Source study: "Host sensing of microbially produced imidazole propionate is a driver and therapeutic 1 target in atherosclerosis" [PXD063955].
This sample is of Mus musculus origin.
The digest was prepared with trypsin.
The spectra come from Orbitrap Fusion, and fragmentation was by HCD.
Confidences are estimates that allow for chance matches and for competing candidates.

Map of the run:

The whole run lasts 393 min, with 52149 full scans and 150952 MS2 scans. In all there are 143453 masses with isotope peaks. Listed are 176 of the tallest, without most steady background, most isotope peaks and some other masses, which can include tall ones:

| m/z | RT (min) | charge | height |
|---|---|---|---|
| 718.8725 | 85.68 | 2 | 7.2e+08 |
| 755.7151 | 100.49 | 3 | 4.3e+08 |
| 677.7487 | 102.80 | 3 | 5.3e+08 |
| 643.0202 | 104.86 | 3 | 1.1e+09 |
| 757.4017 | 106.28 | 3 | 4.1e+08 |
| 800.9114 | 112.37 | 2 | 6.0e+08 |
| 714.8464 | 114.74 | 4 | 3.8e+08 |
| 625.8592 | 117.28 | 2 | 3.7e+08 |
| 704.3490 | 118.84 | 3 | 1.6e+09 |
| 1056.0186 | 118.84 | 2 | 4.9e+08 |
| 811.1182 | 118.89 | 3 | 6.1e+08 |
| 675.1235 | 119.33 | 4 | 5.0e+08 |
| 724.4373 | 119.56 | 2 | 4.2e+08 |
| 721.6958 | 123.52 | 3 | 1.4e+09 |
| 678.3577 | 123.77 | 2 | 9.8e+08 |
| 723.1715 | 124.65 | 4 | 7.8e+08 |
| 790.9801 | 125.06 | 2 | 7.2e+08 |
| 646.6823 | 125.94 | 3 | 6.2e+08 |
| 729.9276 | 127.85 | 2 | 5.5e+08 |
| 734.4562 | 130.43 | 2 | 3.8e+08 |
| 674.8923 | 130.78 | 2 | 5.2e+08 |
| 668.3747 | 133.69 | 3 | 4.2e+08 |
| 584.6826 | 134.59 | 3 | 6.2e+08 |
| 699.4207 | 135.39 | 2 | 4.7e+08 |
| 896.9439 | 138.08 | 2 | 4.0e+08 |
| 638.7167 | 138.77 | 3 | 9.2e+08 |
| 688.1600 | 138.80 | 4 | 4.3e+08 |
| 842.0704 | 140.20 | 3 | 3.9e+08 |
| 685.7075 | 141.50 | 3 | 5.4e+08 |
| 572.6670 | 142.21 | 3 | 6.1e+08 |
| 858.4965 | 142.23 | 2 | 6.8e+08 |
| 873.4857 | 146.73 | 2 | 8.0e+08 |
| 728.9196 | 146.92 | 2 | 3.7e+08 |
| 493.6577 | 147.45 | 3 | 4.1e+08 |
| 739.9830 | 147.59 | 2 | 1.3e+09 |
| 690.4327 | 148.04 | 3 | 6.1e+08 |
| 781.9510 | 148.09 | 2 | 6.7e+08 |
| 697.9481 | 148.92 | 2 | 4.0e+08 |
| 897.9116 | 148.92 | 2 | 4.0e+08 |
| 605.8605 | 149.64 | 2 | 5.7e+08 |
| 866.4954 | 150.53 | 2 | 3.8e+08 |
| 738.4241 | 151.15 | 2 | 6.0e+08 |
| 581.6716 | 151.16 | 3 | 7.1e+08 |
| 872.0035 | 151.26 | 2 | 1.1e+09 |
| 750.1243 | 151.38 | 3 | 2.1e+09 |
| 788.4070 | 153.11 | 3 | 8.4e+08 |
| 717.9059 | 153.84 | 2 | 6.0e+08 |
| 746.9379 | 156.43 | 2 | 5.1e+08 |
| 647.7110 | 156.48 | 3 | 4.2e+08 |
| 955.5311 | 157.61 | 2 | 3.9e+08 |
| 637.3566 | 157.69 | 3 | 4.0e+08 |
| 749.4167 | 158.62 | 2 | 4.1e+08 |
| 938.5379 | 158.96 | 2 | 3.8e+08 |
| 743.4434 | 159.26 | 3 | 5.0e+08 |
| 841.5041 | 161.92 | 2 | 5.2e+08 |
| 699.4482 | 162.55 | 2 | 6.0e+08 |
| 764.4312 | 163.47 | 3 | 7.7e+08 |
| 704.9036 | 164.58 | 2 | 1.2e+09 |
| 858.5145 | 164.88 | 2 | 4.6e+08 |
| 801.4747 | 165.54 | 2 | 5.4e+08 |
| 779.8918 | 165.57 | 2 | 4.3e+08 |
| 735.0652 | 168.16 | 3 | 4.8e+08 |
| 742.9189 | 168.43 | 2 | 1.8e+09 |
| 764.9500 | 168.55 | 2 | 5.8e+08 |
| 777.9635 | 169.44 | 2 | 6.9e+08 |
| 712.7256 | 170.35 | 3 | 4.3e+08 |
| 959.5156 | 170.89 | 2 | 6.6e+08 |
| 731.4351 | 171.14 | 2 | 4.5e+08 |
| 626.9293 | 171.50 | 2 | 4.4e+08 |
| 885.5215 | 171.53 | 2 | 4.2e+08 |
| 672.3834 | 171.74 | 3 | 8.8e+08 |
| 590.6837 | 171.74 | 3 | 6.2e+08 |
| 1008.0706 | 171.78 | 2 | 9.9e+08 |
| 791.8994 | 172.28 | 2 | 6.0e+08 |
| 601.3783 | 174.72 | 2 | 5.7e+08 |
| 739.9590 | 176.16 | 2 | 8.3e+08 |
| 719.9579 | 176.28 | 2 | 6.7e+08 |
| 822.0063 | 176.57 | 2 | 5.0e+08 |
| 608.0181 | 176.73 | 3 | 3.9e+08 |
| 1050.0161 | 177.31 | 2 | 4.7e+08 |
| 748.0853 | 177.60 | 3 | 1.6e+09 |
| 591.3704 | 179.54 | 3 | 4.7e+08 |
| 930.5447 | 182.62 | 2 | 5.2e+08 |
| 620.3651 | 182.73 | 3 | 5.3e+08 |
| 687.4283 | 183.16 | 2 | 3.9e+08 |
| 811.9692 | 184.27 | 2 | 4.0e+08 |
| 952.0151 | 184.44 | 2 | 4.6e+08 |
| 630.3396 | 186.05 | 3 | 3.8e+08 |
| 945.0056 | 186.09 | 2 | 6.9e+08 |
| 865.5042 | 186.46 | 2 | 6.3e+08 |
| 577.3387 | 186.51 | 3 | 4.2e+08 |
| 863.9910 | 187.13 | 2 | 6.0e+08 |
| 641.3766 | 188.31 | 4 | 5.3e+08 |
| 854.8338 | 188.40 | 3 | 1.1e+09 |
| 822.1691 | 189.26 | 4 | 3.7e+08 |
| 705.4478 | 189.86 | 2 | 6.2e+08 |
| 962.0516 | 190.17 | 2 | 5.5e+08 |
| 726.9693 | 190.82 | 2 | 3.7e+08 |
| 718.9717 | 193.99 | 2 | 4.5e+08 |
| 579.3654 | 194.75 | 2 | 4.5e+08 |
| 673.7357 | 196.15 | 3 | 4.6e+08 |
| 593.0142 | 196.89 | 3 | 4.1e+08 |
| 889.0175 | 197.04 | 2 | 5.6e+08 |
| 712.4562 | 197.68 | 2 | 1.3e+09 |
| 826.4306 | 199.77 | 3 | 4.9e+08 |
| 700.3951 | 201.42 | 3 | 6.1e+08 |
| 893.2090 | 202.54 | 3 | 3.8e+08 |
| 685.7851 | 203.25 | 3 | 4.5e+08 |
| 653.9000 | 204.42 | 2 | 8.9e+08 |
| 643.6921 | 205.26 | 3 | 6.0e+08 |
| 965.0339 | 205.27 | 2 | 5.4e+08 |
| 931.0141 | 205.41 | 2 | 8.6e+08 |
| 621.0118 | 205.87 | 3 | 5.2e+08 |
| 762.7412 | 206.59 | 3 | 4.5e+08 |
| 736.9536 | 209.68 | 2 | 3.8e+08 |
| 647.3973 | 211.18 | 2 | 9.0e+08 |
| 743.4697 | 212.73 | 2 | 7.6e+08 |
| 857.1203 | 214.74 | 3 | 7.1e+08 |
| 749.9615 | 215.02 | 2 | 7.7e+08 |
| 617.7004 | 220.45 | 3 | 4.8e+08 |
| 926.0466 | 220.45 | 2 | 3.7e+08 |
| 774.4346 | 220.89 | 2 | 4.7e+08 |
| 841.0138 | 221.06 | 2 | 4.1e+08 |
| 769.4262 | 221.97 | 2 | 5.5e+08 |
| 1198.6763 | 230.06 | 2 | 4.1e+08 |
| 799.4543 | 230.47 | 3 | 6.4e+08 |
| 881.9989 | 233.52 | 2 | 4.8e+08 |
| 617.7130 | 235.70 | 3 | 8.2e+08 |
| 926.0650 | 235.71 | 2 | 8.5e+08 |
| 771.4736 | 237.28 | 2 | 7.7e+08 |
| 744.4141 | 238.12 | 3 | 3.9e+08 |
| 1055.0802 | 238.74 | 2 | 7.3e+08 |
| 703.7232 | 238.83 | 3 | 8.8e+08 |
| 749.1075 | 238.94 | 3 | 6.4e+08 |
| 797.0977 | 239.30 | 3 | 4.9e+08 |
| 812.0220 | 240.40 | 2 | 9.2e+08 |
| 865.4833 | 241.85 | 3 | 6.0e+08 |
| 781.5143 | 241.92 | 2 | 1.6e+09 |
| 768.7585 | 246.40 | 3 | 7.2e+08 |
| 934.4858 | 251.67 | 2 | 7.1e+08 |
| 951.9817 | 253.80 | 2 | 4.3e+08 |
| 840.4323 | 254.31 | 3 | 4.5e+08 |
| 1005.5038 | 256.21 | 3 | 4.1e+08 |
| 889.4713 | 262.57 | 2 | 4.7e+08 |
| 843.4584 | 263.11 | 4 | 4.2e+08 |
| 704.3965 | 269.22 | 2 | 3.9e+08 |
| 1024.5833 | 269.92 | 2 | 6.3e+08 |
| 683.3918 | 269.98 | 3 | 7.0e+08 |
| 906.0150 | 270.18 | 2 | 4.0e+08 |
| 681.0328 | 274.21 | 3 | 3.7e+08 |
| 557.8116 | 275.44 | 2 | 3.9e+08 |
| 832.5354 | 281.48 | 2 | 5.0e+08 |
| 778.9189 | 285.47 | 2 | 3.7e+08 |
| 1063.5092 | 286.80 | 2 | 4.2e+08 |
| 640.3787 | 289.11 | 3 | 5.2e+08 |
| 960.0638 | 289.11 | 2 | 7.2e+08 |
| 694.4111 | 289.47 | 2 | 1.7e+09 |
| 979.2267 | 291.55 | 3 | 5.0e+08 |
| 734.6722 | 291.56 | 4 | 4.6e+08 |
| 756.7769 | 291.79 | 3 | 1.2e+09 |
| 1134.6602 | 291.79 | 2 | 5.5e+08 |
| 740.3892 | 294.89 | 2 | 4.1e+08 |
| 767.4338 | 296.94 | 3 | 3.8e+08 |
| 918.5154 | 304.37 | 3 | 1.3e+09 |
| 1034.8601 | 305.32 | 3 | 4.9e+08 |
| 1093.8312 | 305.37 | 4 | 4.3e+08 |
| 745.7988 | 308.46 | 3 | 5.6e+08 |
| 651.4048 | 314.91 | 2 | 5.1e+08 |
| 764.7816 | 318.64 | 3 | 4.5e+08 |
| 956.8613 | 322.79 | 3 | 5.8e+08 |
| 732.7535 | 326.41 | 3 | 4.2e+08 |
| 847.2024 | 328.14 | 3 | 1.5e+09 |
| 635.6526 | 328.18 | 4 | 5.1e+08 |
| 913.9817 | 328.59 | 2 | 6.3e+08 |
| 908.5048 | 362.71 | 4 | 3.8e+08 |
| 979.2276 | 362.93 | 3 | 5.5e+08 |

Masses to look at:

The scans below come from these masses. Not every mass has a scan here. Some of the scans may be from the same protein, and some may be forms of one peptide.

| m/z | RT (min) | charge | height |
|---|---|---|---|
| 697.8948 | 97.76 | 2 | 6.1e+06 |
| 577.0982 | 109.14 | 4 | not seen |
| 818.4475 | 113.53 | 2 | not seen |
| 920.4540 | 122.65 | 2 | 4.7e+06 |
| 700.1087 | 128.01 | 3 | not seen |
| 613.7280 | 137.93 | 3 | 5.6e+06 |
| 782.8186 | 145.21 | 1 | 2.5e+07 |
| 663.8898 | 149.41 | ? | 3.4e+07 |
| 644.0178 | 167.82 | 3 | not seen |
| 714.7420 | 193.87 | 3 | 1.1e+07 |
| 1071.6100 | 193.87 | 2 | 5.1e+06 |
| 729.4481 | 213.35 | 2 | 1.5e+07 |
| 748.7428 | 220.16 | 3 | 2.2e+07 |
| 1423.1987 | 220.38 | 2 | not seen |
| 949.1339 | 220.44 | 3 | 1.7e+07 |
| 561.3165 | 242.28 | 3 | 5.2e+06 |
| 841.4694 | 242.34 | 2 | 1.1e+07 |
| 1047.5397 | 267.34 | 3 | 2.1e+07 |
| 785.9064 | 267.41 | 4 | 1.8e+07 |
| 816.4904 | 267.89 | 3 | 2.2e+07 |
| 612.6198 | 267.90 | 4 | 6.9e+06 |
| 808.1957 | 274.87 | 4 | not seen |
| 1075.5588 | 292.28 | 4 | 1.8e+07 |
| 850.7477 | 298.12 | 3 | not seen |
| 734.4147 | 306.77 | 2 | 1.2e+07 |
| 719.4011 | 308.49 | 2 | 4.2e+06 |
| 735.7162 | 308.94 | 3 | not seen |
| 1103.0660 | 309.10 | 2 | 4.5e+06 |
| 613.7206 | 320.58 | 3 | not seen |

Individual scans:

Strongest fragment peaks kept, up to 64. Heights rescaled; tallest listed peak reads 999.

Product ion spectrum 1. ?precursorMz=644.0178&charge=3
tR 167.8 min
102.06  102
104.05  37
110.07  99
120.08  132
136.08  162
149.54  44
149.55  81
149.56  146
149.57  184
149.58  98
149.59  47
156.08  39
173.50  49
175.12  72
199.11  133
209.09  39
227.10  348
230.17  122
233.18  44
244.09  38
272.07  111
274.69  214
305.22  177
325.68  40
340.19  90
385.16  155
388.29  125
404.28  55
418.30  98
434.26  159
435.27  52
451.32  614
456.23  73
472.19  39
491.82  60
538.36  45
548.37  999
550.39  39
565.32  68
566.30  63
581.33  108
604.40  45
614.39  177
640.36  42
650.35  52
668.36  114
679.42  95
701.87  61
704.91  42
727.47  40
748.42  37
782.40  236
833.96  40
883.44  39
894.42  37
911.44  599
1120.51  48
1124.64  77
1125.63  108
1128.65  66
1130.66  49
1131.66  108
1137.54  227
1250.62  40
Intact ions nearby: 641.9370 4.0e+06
Peptide: (tmtpro)-EFSNEPELMPK(tmtpro) isolated at M+1 (99%)
Protein: Inner centromere protein (Incenp, Q9WU62)
Peak annotations: 451.32 (y1 +K(tmtpro)) | 548.37 (y2 +P) | 274.69 (y2^2) | 679.42 (y3 +M) | 434.26 (b1 +(tmtpro)-E) | 581.33 (b2 +F) | 668.36 (b3 +S) | 782.40 (b4 +N) | 911.44 (b5 +E) | 1137.54 (b7 +PE) | 1250.62 (b8 +L) | 650.35 (b3-18) | 894.42 (b5-17) | 1120.51 (b7-17) | 640.36 (a3) | 199.11 (internal EP-28) | 209.09 (internal EP-18) | 227.10 (internal EP) | 244.09 (internal NE) | 340.19 (internal PEL) | 102.06 (imm(E)) | 104.05 (imm(M)) | 120.08 (imm(F)) | 305.22 (whole tag)

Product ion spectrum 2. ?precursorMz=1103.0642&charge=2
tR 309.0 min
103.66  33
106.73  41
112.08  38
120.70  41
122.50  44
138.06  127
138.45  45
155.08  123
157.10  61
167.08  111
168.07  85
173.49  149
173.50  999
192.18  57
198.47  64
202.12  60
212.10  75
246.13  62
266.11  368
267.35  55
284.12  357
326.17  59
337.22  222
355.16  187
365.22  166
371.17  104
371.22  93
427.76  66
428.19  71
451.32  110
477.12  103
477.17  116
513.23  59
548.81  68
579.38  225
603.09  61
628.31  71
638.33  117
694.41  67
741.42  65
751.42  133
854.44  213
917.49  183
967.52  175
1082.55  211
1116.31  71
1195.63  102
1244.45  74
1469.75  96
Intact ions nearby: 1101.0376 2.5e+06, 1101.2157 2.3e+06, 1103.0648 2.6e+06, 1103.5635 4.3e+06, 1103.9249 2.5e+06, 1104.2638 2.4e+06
Peptide: (ac)-GTTAPGPIC(cam)LLDLC(cam)DQK(tmtpro) (90%)
Protein: Inner centromere protein (Incenp, Q9WU62)
Peak annotations: 451.32 (y1 +K(tmtpro)) | 579.38 (y2 +Q) | 694.41 (y3 +D) | 854.44 (y4 +C(cam)) | 967.52 (y5 +L) | 1082.55 (y6 +D) | 1195.63 (y7 +L) | 284.12 (b3-18) | 355.16 (b4-18) | 365.22 (internal PGPI) | 371.17 (internal PIC(cam)) | 428.19 (internal GPIC(cam)) | 638.33 (internal PGPIC(cam)L)

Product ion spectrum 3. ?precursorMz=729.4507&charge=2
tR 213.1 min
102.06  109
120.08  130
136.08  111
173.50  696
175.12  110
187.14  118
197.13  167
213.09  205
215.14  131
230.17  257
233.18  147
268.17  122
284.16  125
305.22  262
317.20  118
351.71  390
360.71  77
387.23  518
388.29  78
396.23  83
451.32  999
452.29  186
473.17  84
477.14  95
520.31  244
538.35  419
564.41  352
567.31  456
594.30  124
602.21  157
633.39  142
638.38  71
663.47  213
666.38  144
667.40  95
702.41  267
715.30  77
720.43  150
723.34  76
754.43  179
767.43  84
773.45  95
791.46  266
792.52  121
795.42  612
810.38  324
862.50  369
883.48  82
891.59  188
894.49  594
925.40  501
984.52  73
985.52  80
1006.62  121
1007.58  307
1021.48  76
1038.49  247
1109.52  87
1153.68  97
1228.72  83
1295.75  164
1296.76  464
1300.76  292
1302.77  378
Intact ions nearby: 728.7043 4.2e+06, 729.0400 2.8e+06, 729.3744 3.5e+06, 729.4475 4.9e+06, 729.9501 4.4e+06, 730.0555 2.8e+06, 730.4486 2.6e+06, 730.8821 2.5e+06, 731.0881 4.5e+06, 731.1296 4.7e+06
Peptide: (tmtpro)-FDVEVLK(tmtpro) (99%)
Protein: Inverted formin-2 (Inf2, Q0GNC1)
Peak annotations: 451.32 (y1 +K(tmtpro)) | 564.41 (y2 +L) | 663.47 (y3 +V) | 792.52 (y4 +E) | 891.59 (y5 +V) | 1006.62 (y6 +D) | 452.29 (b1 +(tmtpro)-F) | 567.31 (b2 +D) | 666.38 (b3 +V) | 795.42 (b4 +E) | 894.49 (b5 +V) | 1007.58 (b6 +L) | 638.38 (a3) | 767.43 (a4) | 102.06 (imm(E)) | 120.08 (imm(F)) | 305.22 (whole tag)

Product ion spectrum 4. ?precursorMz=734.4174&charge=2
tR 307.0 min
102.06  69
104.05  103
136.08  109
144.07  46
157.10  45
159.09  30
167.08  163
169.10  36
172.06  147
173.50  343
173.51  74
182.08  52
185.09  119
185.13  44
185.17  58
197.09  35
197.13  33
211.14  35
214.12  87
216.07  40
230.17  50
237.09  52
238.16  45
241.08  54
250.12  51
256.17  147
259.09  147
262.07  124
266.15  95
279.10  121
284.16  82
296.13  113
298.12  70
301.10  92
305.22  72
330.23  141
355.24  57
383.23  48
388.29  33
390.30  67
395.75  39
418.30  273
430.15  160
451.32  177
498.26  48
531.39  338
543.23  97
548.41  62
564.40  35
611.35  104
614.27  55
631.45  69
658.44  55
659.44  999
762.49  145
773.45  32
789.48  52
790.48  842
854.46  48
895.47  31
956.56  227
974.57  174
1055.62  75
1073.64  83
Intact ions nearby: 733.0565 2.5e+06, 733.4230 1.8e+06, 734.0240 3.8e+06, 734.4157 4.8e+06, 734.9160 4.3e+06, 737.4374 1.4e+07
Peptide: (tmtpro)-LLQMPSVVNY (99%)
Protein: Inverted formin-2 (Inf2, Q0GNC1)
Peak annotations: 182.08 (y1 +Y) | 296.13 (y2 +N) | 418.30 (b1 +(tmtpro)-L) | 531.39 (b2 +L) | 659.44 (b3 +Q) | 790.48 (b4 +M) | 974.57 (b6 +PS) | 1073.64 (b7 +V) | 279.10 (y2-17) | 773.45 (b4-17) | 956.56 (b6-18) | 1055.62 (b7-18) | 390.30 (a1) | 631.45 (a3) | 762.49 (a4) | 157.10 (internal PS-28) | 167.08 (internal PS-18) | 185.09 (internal PS) | 214.12 (internal VN) | 266.15 (internal PSV-18) | 284.16 (internal PSV) | 383.23 (internal PSVV) | 104.05 (imm(M)) | 136.08 (imm(Y)) | 305.22 (whole tag)

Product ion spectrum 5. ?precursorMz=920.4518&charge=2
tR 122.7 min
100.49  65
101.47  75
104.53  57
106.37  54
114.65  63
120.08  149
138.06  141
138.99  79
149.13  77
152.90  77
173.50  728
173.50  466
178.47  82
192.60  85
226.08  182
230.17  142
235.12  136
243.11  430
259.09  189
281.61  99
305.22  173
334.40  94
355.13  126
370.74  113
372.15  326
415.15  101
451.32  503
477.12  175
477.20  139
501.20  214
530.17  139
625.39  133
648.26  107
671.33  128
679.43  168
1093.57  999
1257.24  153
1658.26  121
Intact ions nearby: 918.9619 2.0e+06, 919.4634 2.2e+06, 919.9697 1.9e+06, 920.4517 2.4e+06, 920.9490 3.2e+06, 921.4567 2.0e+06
Peptide: NQEEFVPDSDDIK(tmtpro) (99%)
Protein: Inverted formin-2 (Inf2, Q0GNC1)
Peak annotations: 451.32 (y1 +K(tmtpro)) | 679.43 (y3 +DI) | 1093.57 (y7) | 243.11 (b2 +NQ) | 372.15 (b3 +E) | 501.20 (b4 +E) | 648.26 (b5 +F) | 226.08 (b2-17) | 355.13 (b3-17) | 259.09 (internal EE) | 415.15 (internal PDSD) | 530.17 (internal PDSDD) | 120.08 (imm(F)) | 305.22 (whole tag)

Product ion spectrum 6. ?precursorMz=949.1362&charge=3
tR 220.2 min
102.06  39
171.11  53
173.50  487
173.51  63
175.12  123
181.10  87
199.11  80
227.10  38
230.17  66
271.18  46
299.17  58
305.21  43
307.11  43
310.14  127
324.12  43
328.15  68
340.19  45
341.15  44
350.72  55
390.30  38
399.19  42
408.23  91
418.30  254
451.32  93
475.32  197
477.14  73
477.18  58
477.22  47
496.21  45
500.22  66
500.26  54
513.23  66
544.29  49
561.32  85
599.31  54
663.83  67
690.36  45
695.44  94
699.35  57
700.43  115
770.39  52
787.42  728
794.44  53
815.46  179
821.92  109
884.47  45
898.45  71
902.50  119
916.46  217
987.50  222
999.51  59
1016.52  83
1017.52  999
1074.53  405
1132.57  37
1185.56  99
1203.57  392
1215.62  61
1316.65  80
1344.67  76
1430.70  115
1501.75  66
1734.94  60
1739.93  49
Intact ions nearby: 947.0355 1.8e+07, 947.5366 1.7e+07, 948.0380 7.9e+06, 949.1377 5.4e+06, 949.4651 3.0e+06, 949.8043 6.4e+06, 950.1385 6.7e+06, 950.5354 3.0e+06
Peptide: (tmtpro)-LGPQDSDPTEANLESAEPELC(cam)IR (99%)
Protein: Inverted formin-2 (Inf2, Q0GNC1)
Peak annotations: 175.12 (y1 +R) | 561.32 (y4 +LC(cam)I) | 690.36 (y5 +E) | 787.42 (y6 +P) | 916.46 (y7 +E) | 987.50 (y8 +A) | 1074.53 (y9 +S) | 1203.57 (y10 +E) | 1316.65 (y11 +L) | 1430.70 (y12 +N) | 1501.75 (y13 +A) | 418.30 (b1 +(tmtpro)-L) | 475.32 (b2 +G) | 700.43 (b4 +PQ) | 815.46 (b5 +D) | 902.50 (b6 +S) | 1017.52 (b7 +D) | 1215.62 (b9 +PT) | 1344.67 (b10 +E) | 271.18 (y2-17) | 544.29 (y4-17) | 770.39 (y6-17) | 898.45 (y7-18) | 1185.56 (y10-18) | 999.51 (b7-18) | 390.30 (a1) | 171.11 (internal PT-28) | 181.10 (internal PT-18) | 199.11 (internal PT) | 227.10 (internal EP) | 299.17 (internal ANL) | 310.14 (internal PTE-18) | 328.15 (internal PTE) | 340.19 (internal PEL) | 341.15 (internal PQD) | 399.19 (internal PTEA) | 500.22 (internal PELC(cam)) | 513.23 (internal PTEAN) | 102.06 (imm(E)) | 305.21 (whole tag)

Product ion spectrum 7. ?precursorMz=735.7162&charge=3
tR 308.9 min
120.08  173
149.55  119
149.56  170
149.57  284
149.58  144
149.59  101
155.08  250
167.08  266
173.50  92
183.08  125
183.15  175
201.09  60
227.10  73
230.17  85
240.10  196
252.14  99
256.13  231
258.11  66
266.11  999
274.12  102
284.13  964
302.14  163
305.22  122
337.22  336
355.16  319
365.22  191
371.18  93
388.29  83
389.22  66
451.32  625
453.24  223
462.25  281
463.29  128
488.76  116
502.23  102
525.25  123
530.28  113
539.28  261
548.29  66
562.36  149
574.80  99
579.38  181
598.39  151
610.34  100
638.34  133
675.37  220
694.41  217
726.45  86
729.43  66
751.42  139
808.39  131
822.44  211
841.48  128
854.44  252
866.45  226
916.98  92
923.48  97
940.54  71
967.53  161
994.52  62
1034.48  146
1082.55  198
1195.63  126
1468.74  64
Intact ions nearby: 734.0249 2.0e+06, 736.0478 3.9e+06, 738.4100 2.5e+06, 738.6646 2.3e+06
Same neutral mass as scan 2, at another charge and at about the same time. Recurring here: that scan's y1, y2, y3, y4, y5, y6 and y7.
Peptide: (ac)-GTTAPGPIC(cam)LLDLC(cam)DQK(tmtpro) (99%)
Protein: Inner centromere protein (Incenp, Q9WU62)
Peak annotations: 451.32 (y1 +K(tmtpro)) | 579.38 (y2 +Q) | 694.41 (y3 +D) | 854.44 (y4 +C(cam)) | 967.53 (y5 +L) | 1082.55 (y6 +D) | 1195.63 (y7 +L) | 1468.74 (y9 +C(cam)L) | 916.98 (y13^2) | 201.09 (b2 +(ac)-GT) | 302.14 (b3 +T) | 562.36 (y2-17) | 994.52 (y15-17^2) | 183.08 (b2-18) | 284.13 (b3-18) | 355.16 (b4-18) | 252.14 (internal PGP) | 365.22 (internal PGPI) | 371.18 (internal PIC(cam)) | 502.23 (internal C(cam)LLD) | 525.25 (internal PGPIC(cam)) | 638.34 (internal PGPIC(cam)L) | 305.22 (whole tag)

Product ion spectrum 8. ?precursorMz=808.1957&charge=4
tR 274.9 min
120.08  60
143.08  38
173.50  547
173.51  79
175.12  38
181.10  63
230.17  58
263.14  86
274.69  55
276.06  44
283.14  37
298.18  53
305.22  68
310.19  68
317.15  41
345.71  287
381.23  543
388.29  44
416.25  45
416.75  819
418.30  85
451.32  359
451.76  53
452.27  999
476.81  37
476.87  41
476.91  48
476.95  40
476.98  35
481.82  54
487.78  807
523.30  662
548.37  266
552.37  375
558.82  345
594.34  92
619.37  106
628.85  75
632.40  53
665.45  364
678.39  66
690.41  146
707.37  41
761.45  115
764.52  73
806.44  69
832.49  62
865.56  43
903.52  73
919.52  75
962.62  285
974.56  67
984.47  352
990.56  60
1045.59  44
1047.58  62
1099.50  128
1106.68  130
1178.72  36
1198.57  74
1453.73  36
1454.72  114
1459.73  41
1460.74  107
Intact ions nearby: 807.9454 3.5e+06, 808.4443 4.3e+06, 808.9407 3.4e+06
Peptide: (tmtpro)-ATAAAAAAAAAASVASASSSSTAGSPTVLTK(tmtpro) isolated at M+1 (90%)
Protein: Inner centromere protein (Incenp, Q9WU62)
Peak annotations: 451.32 (y1 +K(tmtpro)) | 552.37 (y2 +T) | 665.45 (y3 +L) | 764.52 (y4 +V) | 865.56 (y5 +T) | 962.62 (y6 +P) | 481.82 (y6^2) | 1106.68 (y8 +GS) | 619.37 (b4) | 690.41 (b5 +A) | 761.45 (b6 +A) | 832.49 (b7 +A) | 903.52 (b8 +A) | 974.56 (b9 +A) | 1045.59 (b10 +A) | 298.18 (internal PTV) | 317.15 (internal ASAS) | 305.22 (whole tag)

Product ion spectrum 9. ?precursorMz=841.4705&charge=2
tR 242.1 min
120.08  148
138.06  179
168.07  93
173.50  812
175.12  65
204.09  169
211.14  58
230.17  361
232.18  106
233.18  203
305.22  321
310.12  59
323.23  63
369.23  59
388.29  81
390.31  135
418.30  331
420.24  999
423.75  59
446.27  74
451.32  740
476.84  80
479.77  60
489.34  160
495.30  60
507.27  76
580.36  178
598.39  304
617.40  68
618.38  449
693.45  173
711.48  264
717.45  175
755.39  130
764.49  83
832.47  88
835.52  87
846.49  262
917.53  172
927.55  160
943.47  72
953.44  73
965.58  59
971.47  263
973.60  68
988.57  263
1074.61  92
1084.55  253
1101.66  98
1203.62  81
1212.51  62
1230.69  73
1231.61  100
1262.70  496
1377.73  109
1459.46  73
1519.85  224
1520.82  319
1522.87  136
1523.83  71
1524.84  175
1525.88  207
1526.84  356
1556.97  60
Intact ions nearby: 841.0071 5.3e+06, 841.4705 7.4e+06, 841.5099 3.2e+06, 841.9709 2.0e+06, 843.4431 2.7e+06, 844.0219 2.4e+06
Peptide: (tmtpro)-N(deam)STFSELFK(tmtpro) (99%)
Protein: Transketolase (Tkt, P40142)
Peak annotations: 451.32 (y1 +K(tmtpro)) | 598.39 (y2 +F) | 711.48 (y3 +L) | 927.55 (y5 +SE) | 1074.61 (y6 +F) | 1262.70 (y8 +ST) | 420.24 (b1 +(tmtpro)-N(deam)) | 507.27 (b2 +S) | 755.39 (b4 +TF) | 971.47 (b6 +SE) | 1084.55 (b7 +L) | 1231.61 (b8 +F) | 1203.62 (a8) | 832.47 (precursor-18^2) | 120.08 (imm(F)) | 305.22 (whole tag)

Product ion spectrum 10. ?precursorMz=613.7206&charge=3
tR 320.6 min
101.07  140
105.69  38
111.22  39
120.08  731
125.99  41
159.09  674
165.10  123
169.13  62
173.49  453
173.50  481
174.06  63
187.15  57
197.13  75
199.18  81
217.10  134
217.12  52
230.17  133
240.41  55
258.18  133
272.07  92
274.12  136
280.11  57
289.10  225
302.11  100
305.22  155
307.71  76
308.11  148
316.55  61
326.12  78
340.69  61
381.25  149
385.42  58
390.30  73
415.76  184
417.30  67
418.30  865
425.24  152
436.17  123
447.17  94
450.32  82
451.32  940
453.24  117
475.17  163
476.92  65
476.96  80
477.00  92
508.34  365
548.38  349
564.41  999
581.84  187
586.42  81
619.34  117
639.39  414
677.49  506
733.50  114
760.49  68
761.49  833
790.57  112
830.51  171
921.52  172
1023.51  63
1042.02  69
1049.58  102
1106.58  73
Peptide: (tmtpro)-LPVFC(cam)QLILK(tmtpro) (99%)
Protein: Inverted formin-2 (Inf2, Q0GNC1)
Peak annotations: 451.32 (y1 +K(tmtpro)) | 564.41 (y2 +L) | 677.49 (y3 +I) | 790.57 (y4 +L) | 418.30 (b1 +(tmtpro)-L) | 761.49 (b4 +PVF) | 921.52 (b5 +C(cam)) | 1049.58 (b6 +Q) | 390.30 (a1) | 586.42 (a3) | 733.50 (a4) | 169.13 (internal PV-28) | 197.13 (internal PV) | 280.11 (internal FC(cam)-28) | 289.10 (internal C(cam)Q) | 308.11 (internal FC(cam)) | 436.17 (internal FC(cam)Q) | 101.07 (imm(Q)) | 120.08 (imm(F)) | 305.22 (whole tag)

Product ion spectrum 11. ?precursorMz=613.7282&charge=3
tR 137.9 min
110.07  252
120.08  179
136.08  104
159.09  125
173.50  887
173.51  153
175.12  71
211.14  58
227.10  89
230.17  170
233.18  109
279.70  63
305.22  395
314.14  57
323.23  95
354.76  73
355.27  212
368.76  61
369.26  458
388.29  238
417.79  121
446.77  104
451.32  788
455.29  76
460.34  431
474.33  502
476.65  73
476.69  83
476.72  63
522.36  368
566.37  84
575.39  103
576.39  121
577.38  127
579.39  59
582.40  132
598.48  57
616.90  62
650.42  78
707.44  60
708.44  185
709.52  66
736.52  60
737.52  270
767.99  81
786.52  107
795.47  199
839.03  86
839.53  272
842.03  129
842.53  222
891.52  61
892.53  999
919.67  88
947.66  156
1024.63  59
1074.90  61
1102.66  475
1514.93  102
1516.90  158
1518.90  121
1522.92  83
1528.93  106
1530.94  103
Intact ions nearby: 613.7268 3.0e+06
Peptide: (tmtpro)-K(tmtpro)PIPSWAK(tmtpro) (99%)
Protein: Inner centromere protein (Incenp, Q9WU62)
Peak annotations: 451.32 (y1 +K(tmtpro)) | 522.36 (y2 +A) | 708.44 (y3 +W) | 795.47 (y4 +S) | 892.53 (y5 +P) | 446.77 (y5^2) | 1102.66 (y7 +PI) | 737.52 (b1 +(tmtpro)-K(tmtpro)) | 369.26 (b1^2) | 417.79 (b2^2 +P) | 947.66 (b3 +I) | 474.33 (b3^2) | 566.37 (b5^2 +PS) | 709.52 (a1) | 919.67 (a3) | 211.14 (internal PI) | 159.09 (imm(W)) | 305.22 (whole tag)

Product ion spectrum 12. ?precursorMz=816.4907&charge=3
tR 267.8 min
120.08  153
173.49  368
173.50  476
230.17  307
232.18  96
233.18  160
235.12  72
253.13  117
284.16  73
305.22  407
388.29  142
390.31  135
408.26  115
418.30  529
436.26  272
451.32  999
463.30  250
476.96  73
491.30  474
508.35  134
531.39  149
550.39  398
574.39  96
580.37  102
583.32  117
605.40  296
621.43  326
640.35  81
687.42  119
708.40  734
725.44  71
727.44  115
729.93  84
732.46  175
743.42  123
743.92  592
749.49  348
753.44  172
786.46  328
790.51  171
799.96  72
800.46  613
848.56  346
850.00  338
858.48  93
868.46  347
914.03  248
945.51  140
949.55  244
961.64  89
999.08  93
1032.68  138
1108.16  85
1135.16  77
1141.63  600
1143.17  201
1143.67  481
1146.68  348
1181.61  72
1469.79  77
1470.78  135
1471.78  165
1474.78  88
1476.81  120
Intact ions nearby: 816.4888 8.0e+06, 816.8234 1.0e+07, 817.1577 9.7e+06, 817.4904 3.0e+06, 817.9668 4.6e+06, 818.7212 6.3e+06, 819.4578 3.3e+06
Peptide: (tmtpro)-MFGIDK(tmtpro)DAIVQAVK(tmtpro) (99%)
Protein: Transketolase (Tkt, P40142)
Peak annotations: 451.32 (y1 +K(tmtpro)) | 550.39 (y2 +V) | 621.43 (y3 +A) | 749.49 (y4 +Q) | 848.56 (y5 +V) | 961.64 (y6 +I) | 1032.68 (y7 +A) | 790.51 (y9^2 +K(tmtpro)D) | 436.26 (b1 +(tmtpro)-M) | 583.32 (b2 +F) | 640.35 (b3 +G) | 753.44 (b4 +I) | 868.46 (b5 +D) | 708.40 (b7^2 +K(tmtpro)D) | 743.92 (b8^2 +A) | 800.46 (b9^2 +I) | 850.00 (b10^2 +V) | 914.03 (b11^2 +Q) | 949.55 (b12^2 +A) | 999.08 (b13^2 +V) | 732.46 (y4-17) | 408.26 (a1) | 725.44 (a4) | 120.08 (imm(F)) | 305.22 (whole tag)

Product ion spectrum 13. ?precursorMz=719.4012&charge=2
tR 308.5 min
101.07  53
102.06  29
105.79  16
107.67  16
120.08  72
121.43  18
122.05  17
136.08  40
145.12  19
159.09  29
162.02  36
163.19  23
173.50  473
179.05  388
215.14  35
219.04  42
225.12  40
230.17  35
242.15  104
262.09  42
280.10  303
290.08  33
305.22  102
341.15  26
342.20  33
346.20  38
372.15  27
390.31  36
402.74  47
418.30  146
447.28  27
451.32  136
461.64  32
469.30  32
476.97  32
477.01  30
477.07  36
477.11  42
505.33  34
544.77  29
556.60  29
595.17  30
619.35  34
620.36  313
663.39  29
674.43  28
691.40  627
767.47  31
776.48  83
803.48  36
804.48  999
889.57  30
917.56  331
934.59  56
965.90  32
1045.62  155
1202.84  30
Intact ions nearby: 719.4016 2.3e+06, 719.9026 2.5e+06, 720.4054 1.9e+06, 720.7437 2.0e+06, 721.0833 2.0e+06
Peptide: (tmtpro)-ISDALLQLTC(cam) (99%)
Protein: Inverted formin-2 (Inf2, Q0GNC1)
Peak annotations: 179.05 (y1 +C(cam)) | 280.10 (y2 +T) | 418.30 (b1 +(tmtpro)-I) | 505.33 (b2 +S) | 620.36 (b3 +D) | 691.40 (b4 +A) | 804.48 (b5 +L) | 917.56 (b6 +L) | 1045.62 (b7 +Q) | 262.09 (y2-18) | 390.31 (a1) | 776.48 (a5) | 889.57 (a6) | 215.14 (internal LT) | 242.15 (internal LQ) | 101.07 (imm(Q)) | 305.22 (whole tag)

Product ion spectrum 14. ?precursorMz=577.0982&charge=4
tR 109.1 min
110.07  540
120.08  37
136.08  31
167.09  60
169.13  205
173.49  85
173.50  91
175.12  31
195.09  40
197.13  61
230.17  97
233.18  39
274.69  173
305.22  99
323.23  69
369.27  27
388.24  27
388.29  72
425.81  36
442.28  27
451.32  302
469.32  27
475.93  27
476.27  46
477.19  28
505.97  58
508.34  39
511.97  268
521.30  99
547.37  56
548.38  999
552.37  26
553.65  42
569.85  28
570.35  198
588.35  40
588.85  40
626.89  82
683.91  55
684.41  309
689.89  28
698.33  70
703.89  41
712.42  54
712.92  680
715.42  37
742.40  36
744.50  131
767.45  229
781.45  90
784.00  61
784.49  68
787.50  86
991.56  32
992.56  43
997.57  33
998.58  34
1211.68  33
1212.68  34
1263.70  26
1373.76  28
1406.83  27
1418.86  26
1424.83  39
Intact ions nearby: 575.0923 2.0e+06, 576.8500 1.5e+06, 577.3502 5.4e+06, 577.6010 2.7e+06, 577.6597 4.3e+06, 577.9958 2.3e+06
Peptide: (tmtpro)-K(tmtpro)ISSDLDGHPVPK(tmtpro) (99%)
Protein: Transketolase (Tkt, P40142)
Peak annotations: 451.32 (y1 +K(tmtpro)) | 548.38 (y2 +P) | 274.69 (y2^2) | 744.50 (y4 +PV) | 369.27 (b1^2 +(tmtpro)-K(tmtpro)) | 425.81 (b2^2 +I) | 469.32 (b3^2 +S) | 570.35 (b5^2 +SD) | 626.89 (b6^2 +L) | 684.41 (b7^2 +D) | 1424.83 (b8 +G) | 712.92 (b8^2) | 781.45 (b9^2 +H) | 521.30 (b9^3) | 553.65 (b10^3 +P) | 1263.70 (y9-18) | 1406.83 (b8-18) | 167.09 (internal GH-28) | 169.13 (internal PV-28) | 195.09 (internal GH) | 197.13 (internal PV) | 110.07 (imm(H)) | 305.22 (whole tag)

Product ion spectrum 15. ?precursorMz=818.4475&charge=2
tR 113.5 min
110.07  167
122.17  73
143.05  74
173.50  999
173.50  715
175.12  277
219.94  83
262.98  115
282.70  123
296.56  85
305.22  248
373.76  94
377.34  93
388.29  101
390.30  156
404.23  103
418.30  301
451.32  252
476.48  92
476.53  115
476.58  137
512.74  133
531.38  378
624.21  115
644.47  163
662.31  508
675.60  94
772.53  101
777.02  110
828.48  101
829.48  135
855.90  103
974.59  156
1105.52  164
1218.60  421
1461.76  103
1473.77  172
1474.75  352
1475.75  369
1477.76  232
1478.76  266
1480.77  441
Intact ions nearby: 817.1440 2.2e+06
Peptide: (tmtpro)-ILIQSDEETQR (99%)
Protein: Uracil phosphoribosyltransferase homolog (Uprt, B1AVZ0)
Peak annotations: 175.12 (y1 +R) | 404.23 (y3 +TQ) | 662.31 (y5 +EE) | 1105.52 (y9) | 1218.60 (y10 +L) | 418.30 (b1 +(tmtpro)-I) | 531.38 (b2 +L) | 644.47 (b3 +I) | 772.53 (b4 +Q) | 974.59 (b6 +SD) | 390.30 (a1) | 305.22 (whole tag)

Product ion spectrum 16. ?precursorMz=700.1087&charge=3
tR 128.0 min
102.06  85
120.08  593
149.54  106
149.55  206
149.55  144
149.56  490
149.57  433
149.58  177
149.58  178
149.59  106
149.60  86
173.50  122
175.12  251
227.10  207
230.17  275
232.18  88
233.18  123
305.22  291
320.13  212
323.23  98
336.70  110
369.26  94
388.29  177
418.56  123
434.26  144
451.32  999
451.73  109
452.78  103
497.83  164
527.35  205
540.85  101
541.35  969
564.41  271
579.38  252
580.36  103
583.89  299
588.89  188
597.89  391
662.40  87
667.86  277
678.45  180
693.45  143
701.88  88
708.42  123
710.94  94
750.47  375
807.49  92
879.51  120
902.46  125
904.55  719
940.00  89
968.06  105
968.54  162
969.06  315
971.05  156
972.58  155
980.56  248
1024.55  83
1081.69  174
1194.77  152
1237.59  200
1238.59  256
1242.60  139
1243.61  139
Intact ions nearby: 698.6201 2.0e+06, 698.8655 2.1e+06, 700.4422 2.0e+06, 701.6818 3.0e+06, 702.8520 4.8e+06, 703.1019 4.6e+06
Peptide: (tmtpro)-K(tmtpro)VSASIPEVQK(tmtpro) (99%)
Protein: Inverted formin-2 (Inf2, Q0GNC1)
Peak annotations: 451.32 (y1 +K(tmtpro)) | 579.38 (y2 +Q) | 678.45 (y3 +V) | 807.49 (y4 +E) | 904.55 (y5 +P) | 452.78 (y5^2) | 369.26 (b1^2 +(tmtpro)-K(tmtpro)) | 497.83 (b4^2 +VSA) | 1081.69 (b5 +S) | 541.35 (b5^2) | 1194.77 (b6 +I) | 597.89 (b6^2) | 710.94 (b8^2 +PE) | 588.89 (b6-18^2) | 102.06 (imm(E)) | 305.22 (whole tag)

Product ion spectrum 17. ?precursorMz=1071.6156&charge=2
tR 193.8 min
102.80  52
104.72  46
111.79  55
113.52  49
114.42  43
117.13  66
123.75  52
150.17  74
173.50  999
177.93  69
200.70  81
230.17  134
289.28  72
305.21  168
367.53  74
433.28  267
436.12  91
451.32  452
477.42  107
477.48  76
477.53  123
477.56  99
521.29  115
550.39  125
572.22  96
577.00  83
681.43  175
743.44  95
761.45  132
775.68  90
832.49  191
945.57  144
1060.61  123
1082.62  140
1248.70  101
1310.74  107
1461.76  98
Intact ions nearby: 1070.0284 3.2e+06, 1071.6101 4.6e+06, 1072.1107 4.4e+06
Peptide: (tmtpro)-QLSQALDTSNVMVK(tmtpro) (90%)
Protein: Inverted formin-2 (Inf2, Q0GNC1)
Peak annotations: 451.32 (y1 +K(tmtpro)) | 550.39 (y2 +V) | 681.43 (y3 +M) | 1082.62 (y7) | 1310.74 (y9 +LD) | 433.28 (b1 +(tmtpro)-Q) | 761.45 (b4 +LSQ) | 832.49 (b5 +A) | 945.57 (b6 +L) | 1060.61 (b7 +D) | 1248.70 (b9 +TS) | 743.44 (b4-18) | 305.21 (whole tag)

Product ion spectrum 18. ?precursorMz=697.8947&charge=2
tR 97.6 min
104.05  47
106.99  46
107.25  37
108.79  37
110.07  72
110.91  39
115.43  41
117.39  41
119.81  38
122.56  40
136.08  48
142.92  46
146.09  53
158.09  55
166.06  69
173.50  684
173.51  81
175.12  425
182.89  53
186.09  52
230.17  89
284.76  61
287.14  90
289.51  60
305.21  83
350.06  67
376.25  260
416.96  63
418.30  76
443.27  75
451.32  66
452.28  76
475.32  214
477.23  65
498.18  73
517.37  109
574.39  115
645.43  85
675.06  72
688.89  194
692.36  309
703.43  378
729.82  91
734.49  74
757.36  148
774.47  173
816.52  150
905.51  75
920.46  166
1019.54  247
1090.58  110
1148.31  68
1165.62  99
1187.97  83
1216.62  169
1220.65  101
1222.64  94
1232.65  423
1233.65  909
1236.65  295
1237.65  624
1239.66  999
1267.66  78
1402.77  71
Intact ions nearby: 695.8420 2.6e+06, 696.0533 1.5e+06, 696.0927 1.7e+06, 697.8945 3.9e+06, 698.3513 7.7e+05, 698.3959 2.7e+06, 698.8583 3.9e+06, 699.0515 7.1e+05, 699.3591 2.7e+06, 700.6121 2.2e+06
Peptide: (tmtpro)-AVVEISTSER (99%)
Protein: Inner centromere protein (Incenp, Q9WU62)
Peak annotations: 175.12 (y1 +R) | 692.36 (y6) | 920.46 (y8 +VE) | 1019.54 (y9 +V) | 376.25 (b1 +(tmtpro)-A) | 475.32 (b2 +V) | 574.39 (b3 +V) | 703.43 (b4 +E) | 816.52 (b5 +I) | 158.09 (y1-17) | 287.14 (y2-17) | 688.89 (precursor-18^2) | 305.21 (whole tag)

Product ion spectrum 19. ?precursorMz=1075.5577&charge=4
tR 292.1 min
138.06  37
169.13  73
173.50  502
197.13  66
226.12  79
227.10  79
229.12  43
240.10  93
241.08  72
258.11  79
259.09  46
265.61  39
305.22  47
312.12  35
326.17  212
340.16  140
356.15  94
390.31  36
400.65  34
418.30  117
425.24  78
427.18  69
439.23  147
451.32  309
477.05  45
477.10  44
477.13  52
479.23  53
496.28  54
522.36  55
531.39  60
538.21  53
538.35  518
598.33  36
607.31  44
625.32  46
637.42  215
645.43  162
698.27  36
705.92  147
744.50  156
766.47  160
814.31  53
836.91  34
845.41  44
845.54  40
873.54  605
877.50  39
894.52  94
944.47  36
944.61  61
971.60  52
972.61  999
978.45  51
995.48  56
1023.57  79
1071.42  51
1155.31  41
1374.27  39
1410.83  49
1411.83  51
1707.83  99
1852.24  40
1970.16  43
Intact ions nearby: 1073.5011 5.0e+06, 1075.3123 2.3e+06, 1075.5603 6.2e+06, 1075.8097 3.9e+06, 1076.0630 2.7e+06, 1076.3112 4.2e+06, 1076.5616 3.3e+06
Peptide: (tmtpro)-LLNVEVPQNVGLEQEPVEVAEPEEAEEEQEVSK(tmtpro) isolated at M+1 (85%)
Protein: Inner centromere protein (Incenp, Q9WU62)
Peak annotations: 451.32 (y1 +K(tmtpro)) | 538.35 (y2 +S) | 637.42 (y3 +V) | 766.47 (y4 +E) | 894.52 (y5 +Q) | 1023.57 (y6 +E) | 1707.83 (y12) | 418.30 (b1 +(tmtpro)-L) | 531.39 (b2 +L) | 645.43 (b3 +N) | 744.50 (b4 +V) | 873.54 (b5 +E) | 972.61 (b6 +V) | 1410.83 (b10) | 877.50 (y5-17) | 845.41 (y12-18^2) | 995.48 (y15-17^2) | 390.31 (a1) | 845.54 (a5) | 169.13 (internal VP-28) | 197.13 (internal VP) | 226.12 (internal PQ) | 227.10 (internal EP) | 229.12 (internal VE) | 240.10 (internal EQ-18) | 241.08 (internal EE-18) | 258.11 (internal EQ) | 259.09 (internal EE) | 326.17 (internal EVP) | 340.16 (internal PQN) | 356.15 (internal EPE) | 425.24 (internal VEVP) | 427.18 (internal AEPE) | 439.23 (internal VPQN) | 496.28 (internal PVEVA) | 625.32 (internal PVEVAE) | 305.22 (whole tag) | 1411.83 (b10+i)

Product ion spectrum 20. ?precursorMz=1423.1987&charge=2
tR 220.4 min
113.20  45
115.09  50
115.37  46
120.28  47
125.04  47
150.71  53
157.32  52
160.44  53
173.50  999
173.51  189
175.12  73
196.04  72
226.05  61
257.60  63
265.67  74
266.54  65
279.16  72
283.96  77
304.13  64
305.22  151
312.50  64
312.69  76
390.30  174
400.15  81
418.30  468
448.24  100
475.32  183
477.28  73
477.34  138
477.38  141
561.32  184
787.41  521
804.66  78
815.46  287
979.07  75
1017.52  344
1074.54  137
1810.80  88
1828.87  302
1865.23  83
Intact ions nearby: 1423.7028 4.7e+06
The same neutral mass as scan 6, at another charge and at about the same time. The peaks in common include that scan's b1, b2, b5, b7, y1, y4, y6 and y9.
Peptide: (tmtpro)-LGPQDSDPTEANLESAEPELC(cam)IR (90%)
Protein: Inverted formin-2 (Inf2, Q0GNC1)
Peak annotations: 175.12 (y1 +R) | 448.24 (y3 +C(cam)I) | 561.32 (y4 +L) | 787.41 (y6 +PE) | 1074.54 (y9 +SAE) | 1828.87 (y16) | 418.30 (b1 +(tmtpro)-L) | 475.32 (b2 +G) | 815.46 (b5 +PQD) | 1017.52 (b7 +SD) | 390.30 (a1) | 305.22 (whole tag)

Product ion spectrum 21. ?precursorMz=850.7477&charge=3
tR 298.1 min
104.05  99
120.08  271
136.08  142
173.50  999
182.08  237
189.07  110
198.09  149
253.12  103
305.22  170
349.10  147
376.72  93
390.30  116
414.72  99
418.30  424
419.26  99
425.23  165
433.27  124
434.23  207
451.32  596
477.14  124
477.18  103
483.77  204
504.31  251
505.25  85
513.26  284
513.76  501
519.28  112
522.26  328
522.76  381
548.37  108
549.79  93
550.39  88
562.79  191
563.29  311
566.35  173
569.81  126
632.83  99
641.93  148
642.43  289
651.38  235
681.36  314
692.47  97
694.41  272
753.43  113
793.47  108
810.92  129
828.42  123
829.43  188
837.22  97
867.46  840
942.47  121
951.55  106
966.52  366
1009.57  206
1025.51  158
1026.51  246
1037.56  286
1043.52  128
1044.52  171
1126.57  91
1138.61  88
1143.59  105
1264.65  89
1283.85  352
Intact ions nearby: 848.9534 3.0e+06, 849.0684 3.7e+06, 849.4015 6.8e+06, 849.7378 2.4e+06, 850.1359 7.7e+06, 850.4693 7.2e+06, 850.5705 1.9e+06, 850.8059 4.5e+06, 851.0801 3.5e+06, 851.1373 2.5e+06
Peptide: (tmtpro)-QAFTDVATGSLGQGLGAAC(cam)GMAY (90%)
Protein: Transketolase (Tkt, P40142)
Peak annotations: 182.08 (y1 +Y) | 253.12 (y2 +A) | 433.27 (b1 +(tmtpro)-Q) | 504.31 (b2 +A) | 651.38 (b3 +F) | 867.46 (b5 +TD) | 966.52 (b6 +V) | 1037.56 (b7 +A) | 1138.61 (b8 +T) | 1264.65 (b10-18) | 1009.57 (a7) | 349.10 (internal C(cam)GM) | 104.05 (imm(M)) | 120.08 (imm(F)) | 136.08 (imm(Y)) | 305.22 (whole tag)

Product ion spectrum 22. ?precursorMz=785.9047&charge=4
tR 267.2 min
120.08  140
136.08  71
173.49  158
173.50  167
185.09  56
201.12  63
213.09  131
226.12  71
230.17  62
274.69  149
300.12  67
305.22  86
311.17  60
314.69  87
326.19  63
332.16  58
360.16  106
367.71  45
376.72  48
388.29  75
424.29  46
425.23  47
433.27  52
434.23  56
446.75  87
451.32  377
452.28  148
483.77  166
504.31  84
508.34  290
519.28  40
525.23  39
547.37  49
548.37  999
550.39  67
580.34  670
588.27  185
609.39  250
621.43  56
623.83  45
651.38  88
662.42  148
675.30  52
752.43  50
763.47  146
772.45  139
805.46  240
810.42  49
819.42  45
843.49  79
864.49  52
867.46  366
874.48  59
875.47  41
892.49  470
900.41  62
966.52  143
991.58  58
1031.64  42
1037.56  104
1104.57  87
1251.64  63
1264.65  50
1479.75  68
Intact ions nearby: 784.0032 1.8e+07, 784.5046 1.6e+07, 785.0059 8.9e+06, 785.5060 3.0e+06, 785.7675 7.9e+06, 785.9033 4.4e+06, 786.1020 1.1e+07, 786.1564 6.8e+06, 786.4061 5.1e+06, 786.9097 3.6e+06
Compared with scan 21, the neutral mass is about 590.37 Da heavier. Shared peaks include scan 21's b1, b2, b3, b5, b6 and b7. Moved by the same mass: that scan's y1 to 772.45 (y4 here), y2 to 843.49 (y5 here).
Peptide: (tmtpro)-QAFTDVATGSLGQGLGAAC(cam)GMAYTGK(tmtpro) (90%)
Protein: Transketolase (Tkt, P40142)
Peak annotations: 451.32 (y1 +K(tmtpro)) | 508.34 (y2 +G) | 609.39 (y3 +T) | 772.45 (y4 +Y) | 843.49 (y5 +A) | 433.27 (b1 +(tmtpro)-Q) | 504.31 (b2 +A) | 651.38 (b3 +F) | 752.43 (b4 +T) | 867.46 (b5 +D) | 966.52 (b6 +V) | 1037.56 (b7 +A) | 1264.65 (b10-18) | 120.08 (imm(F)) | 136.08 (imm(Y)) | 305.22 (whole tag)
Likely co-fragmented peptide: (tmtpro)-FQPQSPDFLDITNPK(tmtpro) (3+), giving 548.37 (y2) | 580.34 (b2) | 662.42 (y3) | 763.47 (y4) | 805.46 (b4) | 892.49 (b5) | 991.58 (y6) | 1104.57 (b7) | 1251.64 (b8) | 1479.75 (b10)

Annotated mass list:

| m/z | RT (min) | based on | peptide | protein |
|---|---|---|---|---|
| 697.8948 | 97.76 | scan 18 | (tmtpro)-AVVEISTSER | Incenp |
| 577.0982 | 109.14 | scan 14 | (tmtpro)-K(tmtpro)ISSDLDGHPVPK(tmtpro) | Tkt |
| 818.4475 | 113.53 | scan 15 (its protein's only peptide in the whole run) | (tmtpro)-ILIQSDEETQR | Uprt (rests on one peptide) |
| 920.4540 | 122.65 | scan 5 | NQEEFVPDSDDIK(tmtpro) | Inf2 |
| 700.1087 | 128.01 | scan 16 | (tmtpro)-K(tmtpro)VSASIPEVQK(tmtpro) | Inf2 |
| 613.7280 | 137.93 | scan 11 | (tmtpro)-K(tmtpro)PIPSWAK(tmtpro) | Incenp |
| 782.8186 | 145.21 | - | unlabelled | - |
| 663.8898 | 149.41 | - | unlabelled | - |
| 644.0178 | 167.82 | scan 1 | (tmtpro)-EFSNEPELMPK(tmtpro) isolated at M+1 | Incenp |
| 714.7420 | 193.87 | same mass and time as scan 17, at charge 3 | (tmtpro)-QLSQALDTSNVMVK(tmtpro) | Inf2 |
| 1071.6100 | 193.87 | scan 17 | (tmtpro)-QLSQALDTSNVMVK(tmtpro) | Inf2 |
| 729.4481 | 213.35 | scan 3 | (tmtpro)-FDVEVLK(tmtpro) | Inf2 |
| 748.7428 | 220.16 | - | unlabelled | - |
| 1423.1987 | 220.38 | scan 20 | (tmtpro)-LGPQDSDPTEANLESAEPELC(cam)IR | Inf2 |
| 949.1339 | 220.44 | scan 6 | (tmtpro)-LGPQDSDPTEANLESAEPELC(cam)IR | Inf2 |
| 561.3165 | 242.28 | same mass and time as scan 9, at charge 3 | (tmtpro)-N(deam)STFSELFK(tmtpro) | Tkt |
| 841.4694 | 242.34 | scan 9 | (tmtpro)-N(deam)STFSELFK(tmtpro) | Tkt |
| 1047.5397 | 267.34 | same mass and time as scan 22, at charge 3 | (tmtpro)-QAFTDVATGSLGQGLGAAC(cam)GMAYTGK(tmtpro) | Tkt |
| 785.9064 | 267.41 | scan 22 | (tmtpro)-QAFTDVATGSLGQGLGAAC(cam)GMAYTGK(tmtpro) | Tkt |
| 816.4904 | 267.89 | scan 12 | (tmtpro)-MFGIDK(tmtpro)DAIVQAVK(tmtpro) | Tkt |
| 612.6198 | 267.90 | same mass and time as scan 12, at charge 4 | (tmtpro)-MFGIDK(tmtpro)DAIVQAVK(tmtpro) | Tkt |
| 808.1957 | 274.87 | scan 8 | (tmtpro)-ATAAAAAAAAAASVASASSSSTAGSPTVLTK(tmtpro) isolated at M+1 | Incenp |
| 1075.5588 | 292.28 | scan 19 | (tmtpro)-LLNVEVPQNVGLEQEPVEVAEPEEAEEEQEVSK(tmtpro) isolated at M+1 | Incenp |
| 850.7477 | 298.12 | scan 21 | (tmtpro)-QAFTDVATGSLGQGLGAAC(cam)GMAY | Tkt |
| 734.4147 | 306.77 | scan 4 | (tmtpro)-LLQMPSVVNY | Inf2 |
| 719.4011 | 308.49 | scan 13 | (tmtpro)-ISDALLQLTC(cam) | Inf2 |
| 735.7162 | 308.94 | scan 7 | (ac)-GTTAPGPIC(cam)LLDLC(cam)DQK(tmtpro) | Incenp |
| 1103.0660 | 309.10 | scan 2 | (ac)-GTTAPGPIC(cam)LLDLC(cam)DQK(tmtpro) | Incenp |
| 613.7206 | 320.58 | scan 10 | (tmtpro)-LPVFC(cam)QLILK(tmtpro) | Inf2 |

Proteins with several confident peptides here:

- Scans 1, 2, 7, 8, 11, 18 and 19: 6 peptides of Inner centromere protein (Incenp, Q9WU62). These scans cover residues 2-18, 48-58, 123-153, 155-164, 338-370 and 808-815 of its 880 residues.
- Scans 3, 4, 5, 6, 10, 13, 16, 17 and 20: 8 peptides of Inverted formin-2 (Inf2, Q0GNC1). These scans cover residues 18-50, 92-101, 127-140, 700-706, 787-796, 886-896 and 1253-1265 of its 1273 residues.
- Scans 9, 12, 14, 21 and 22: 5 peptides of Transketolase (Tkt, P40142). These scans cover residues 102-140, 344-352 and 604-617 of its 623 residues.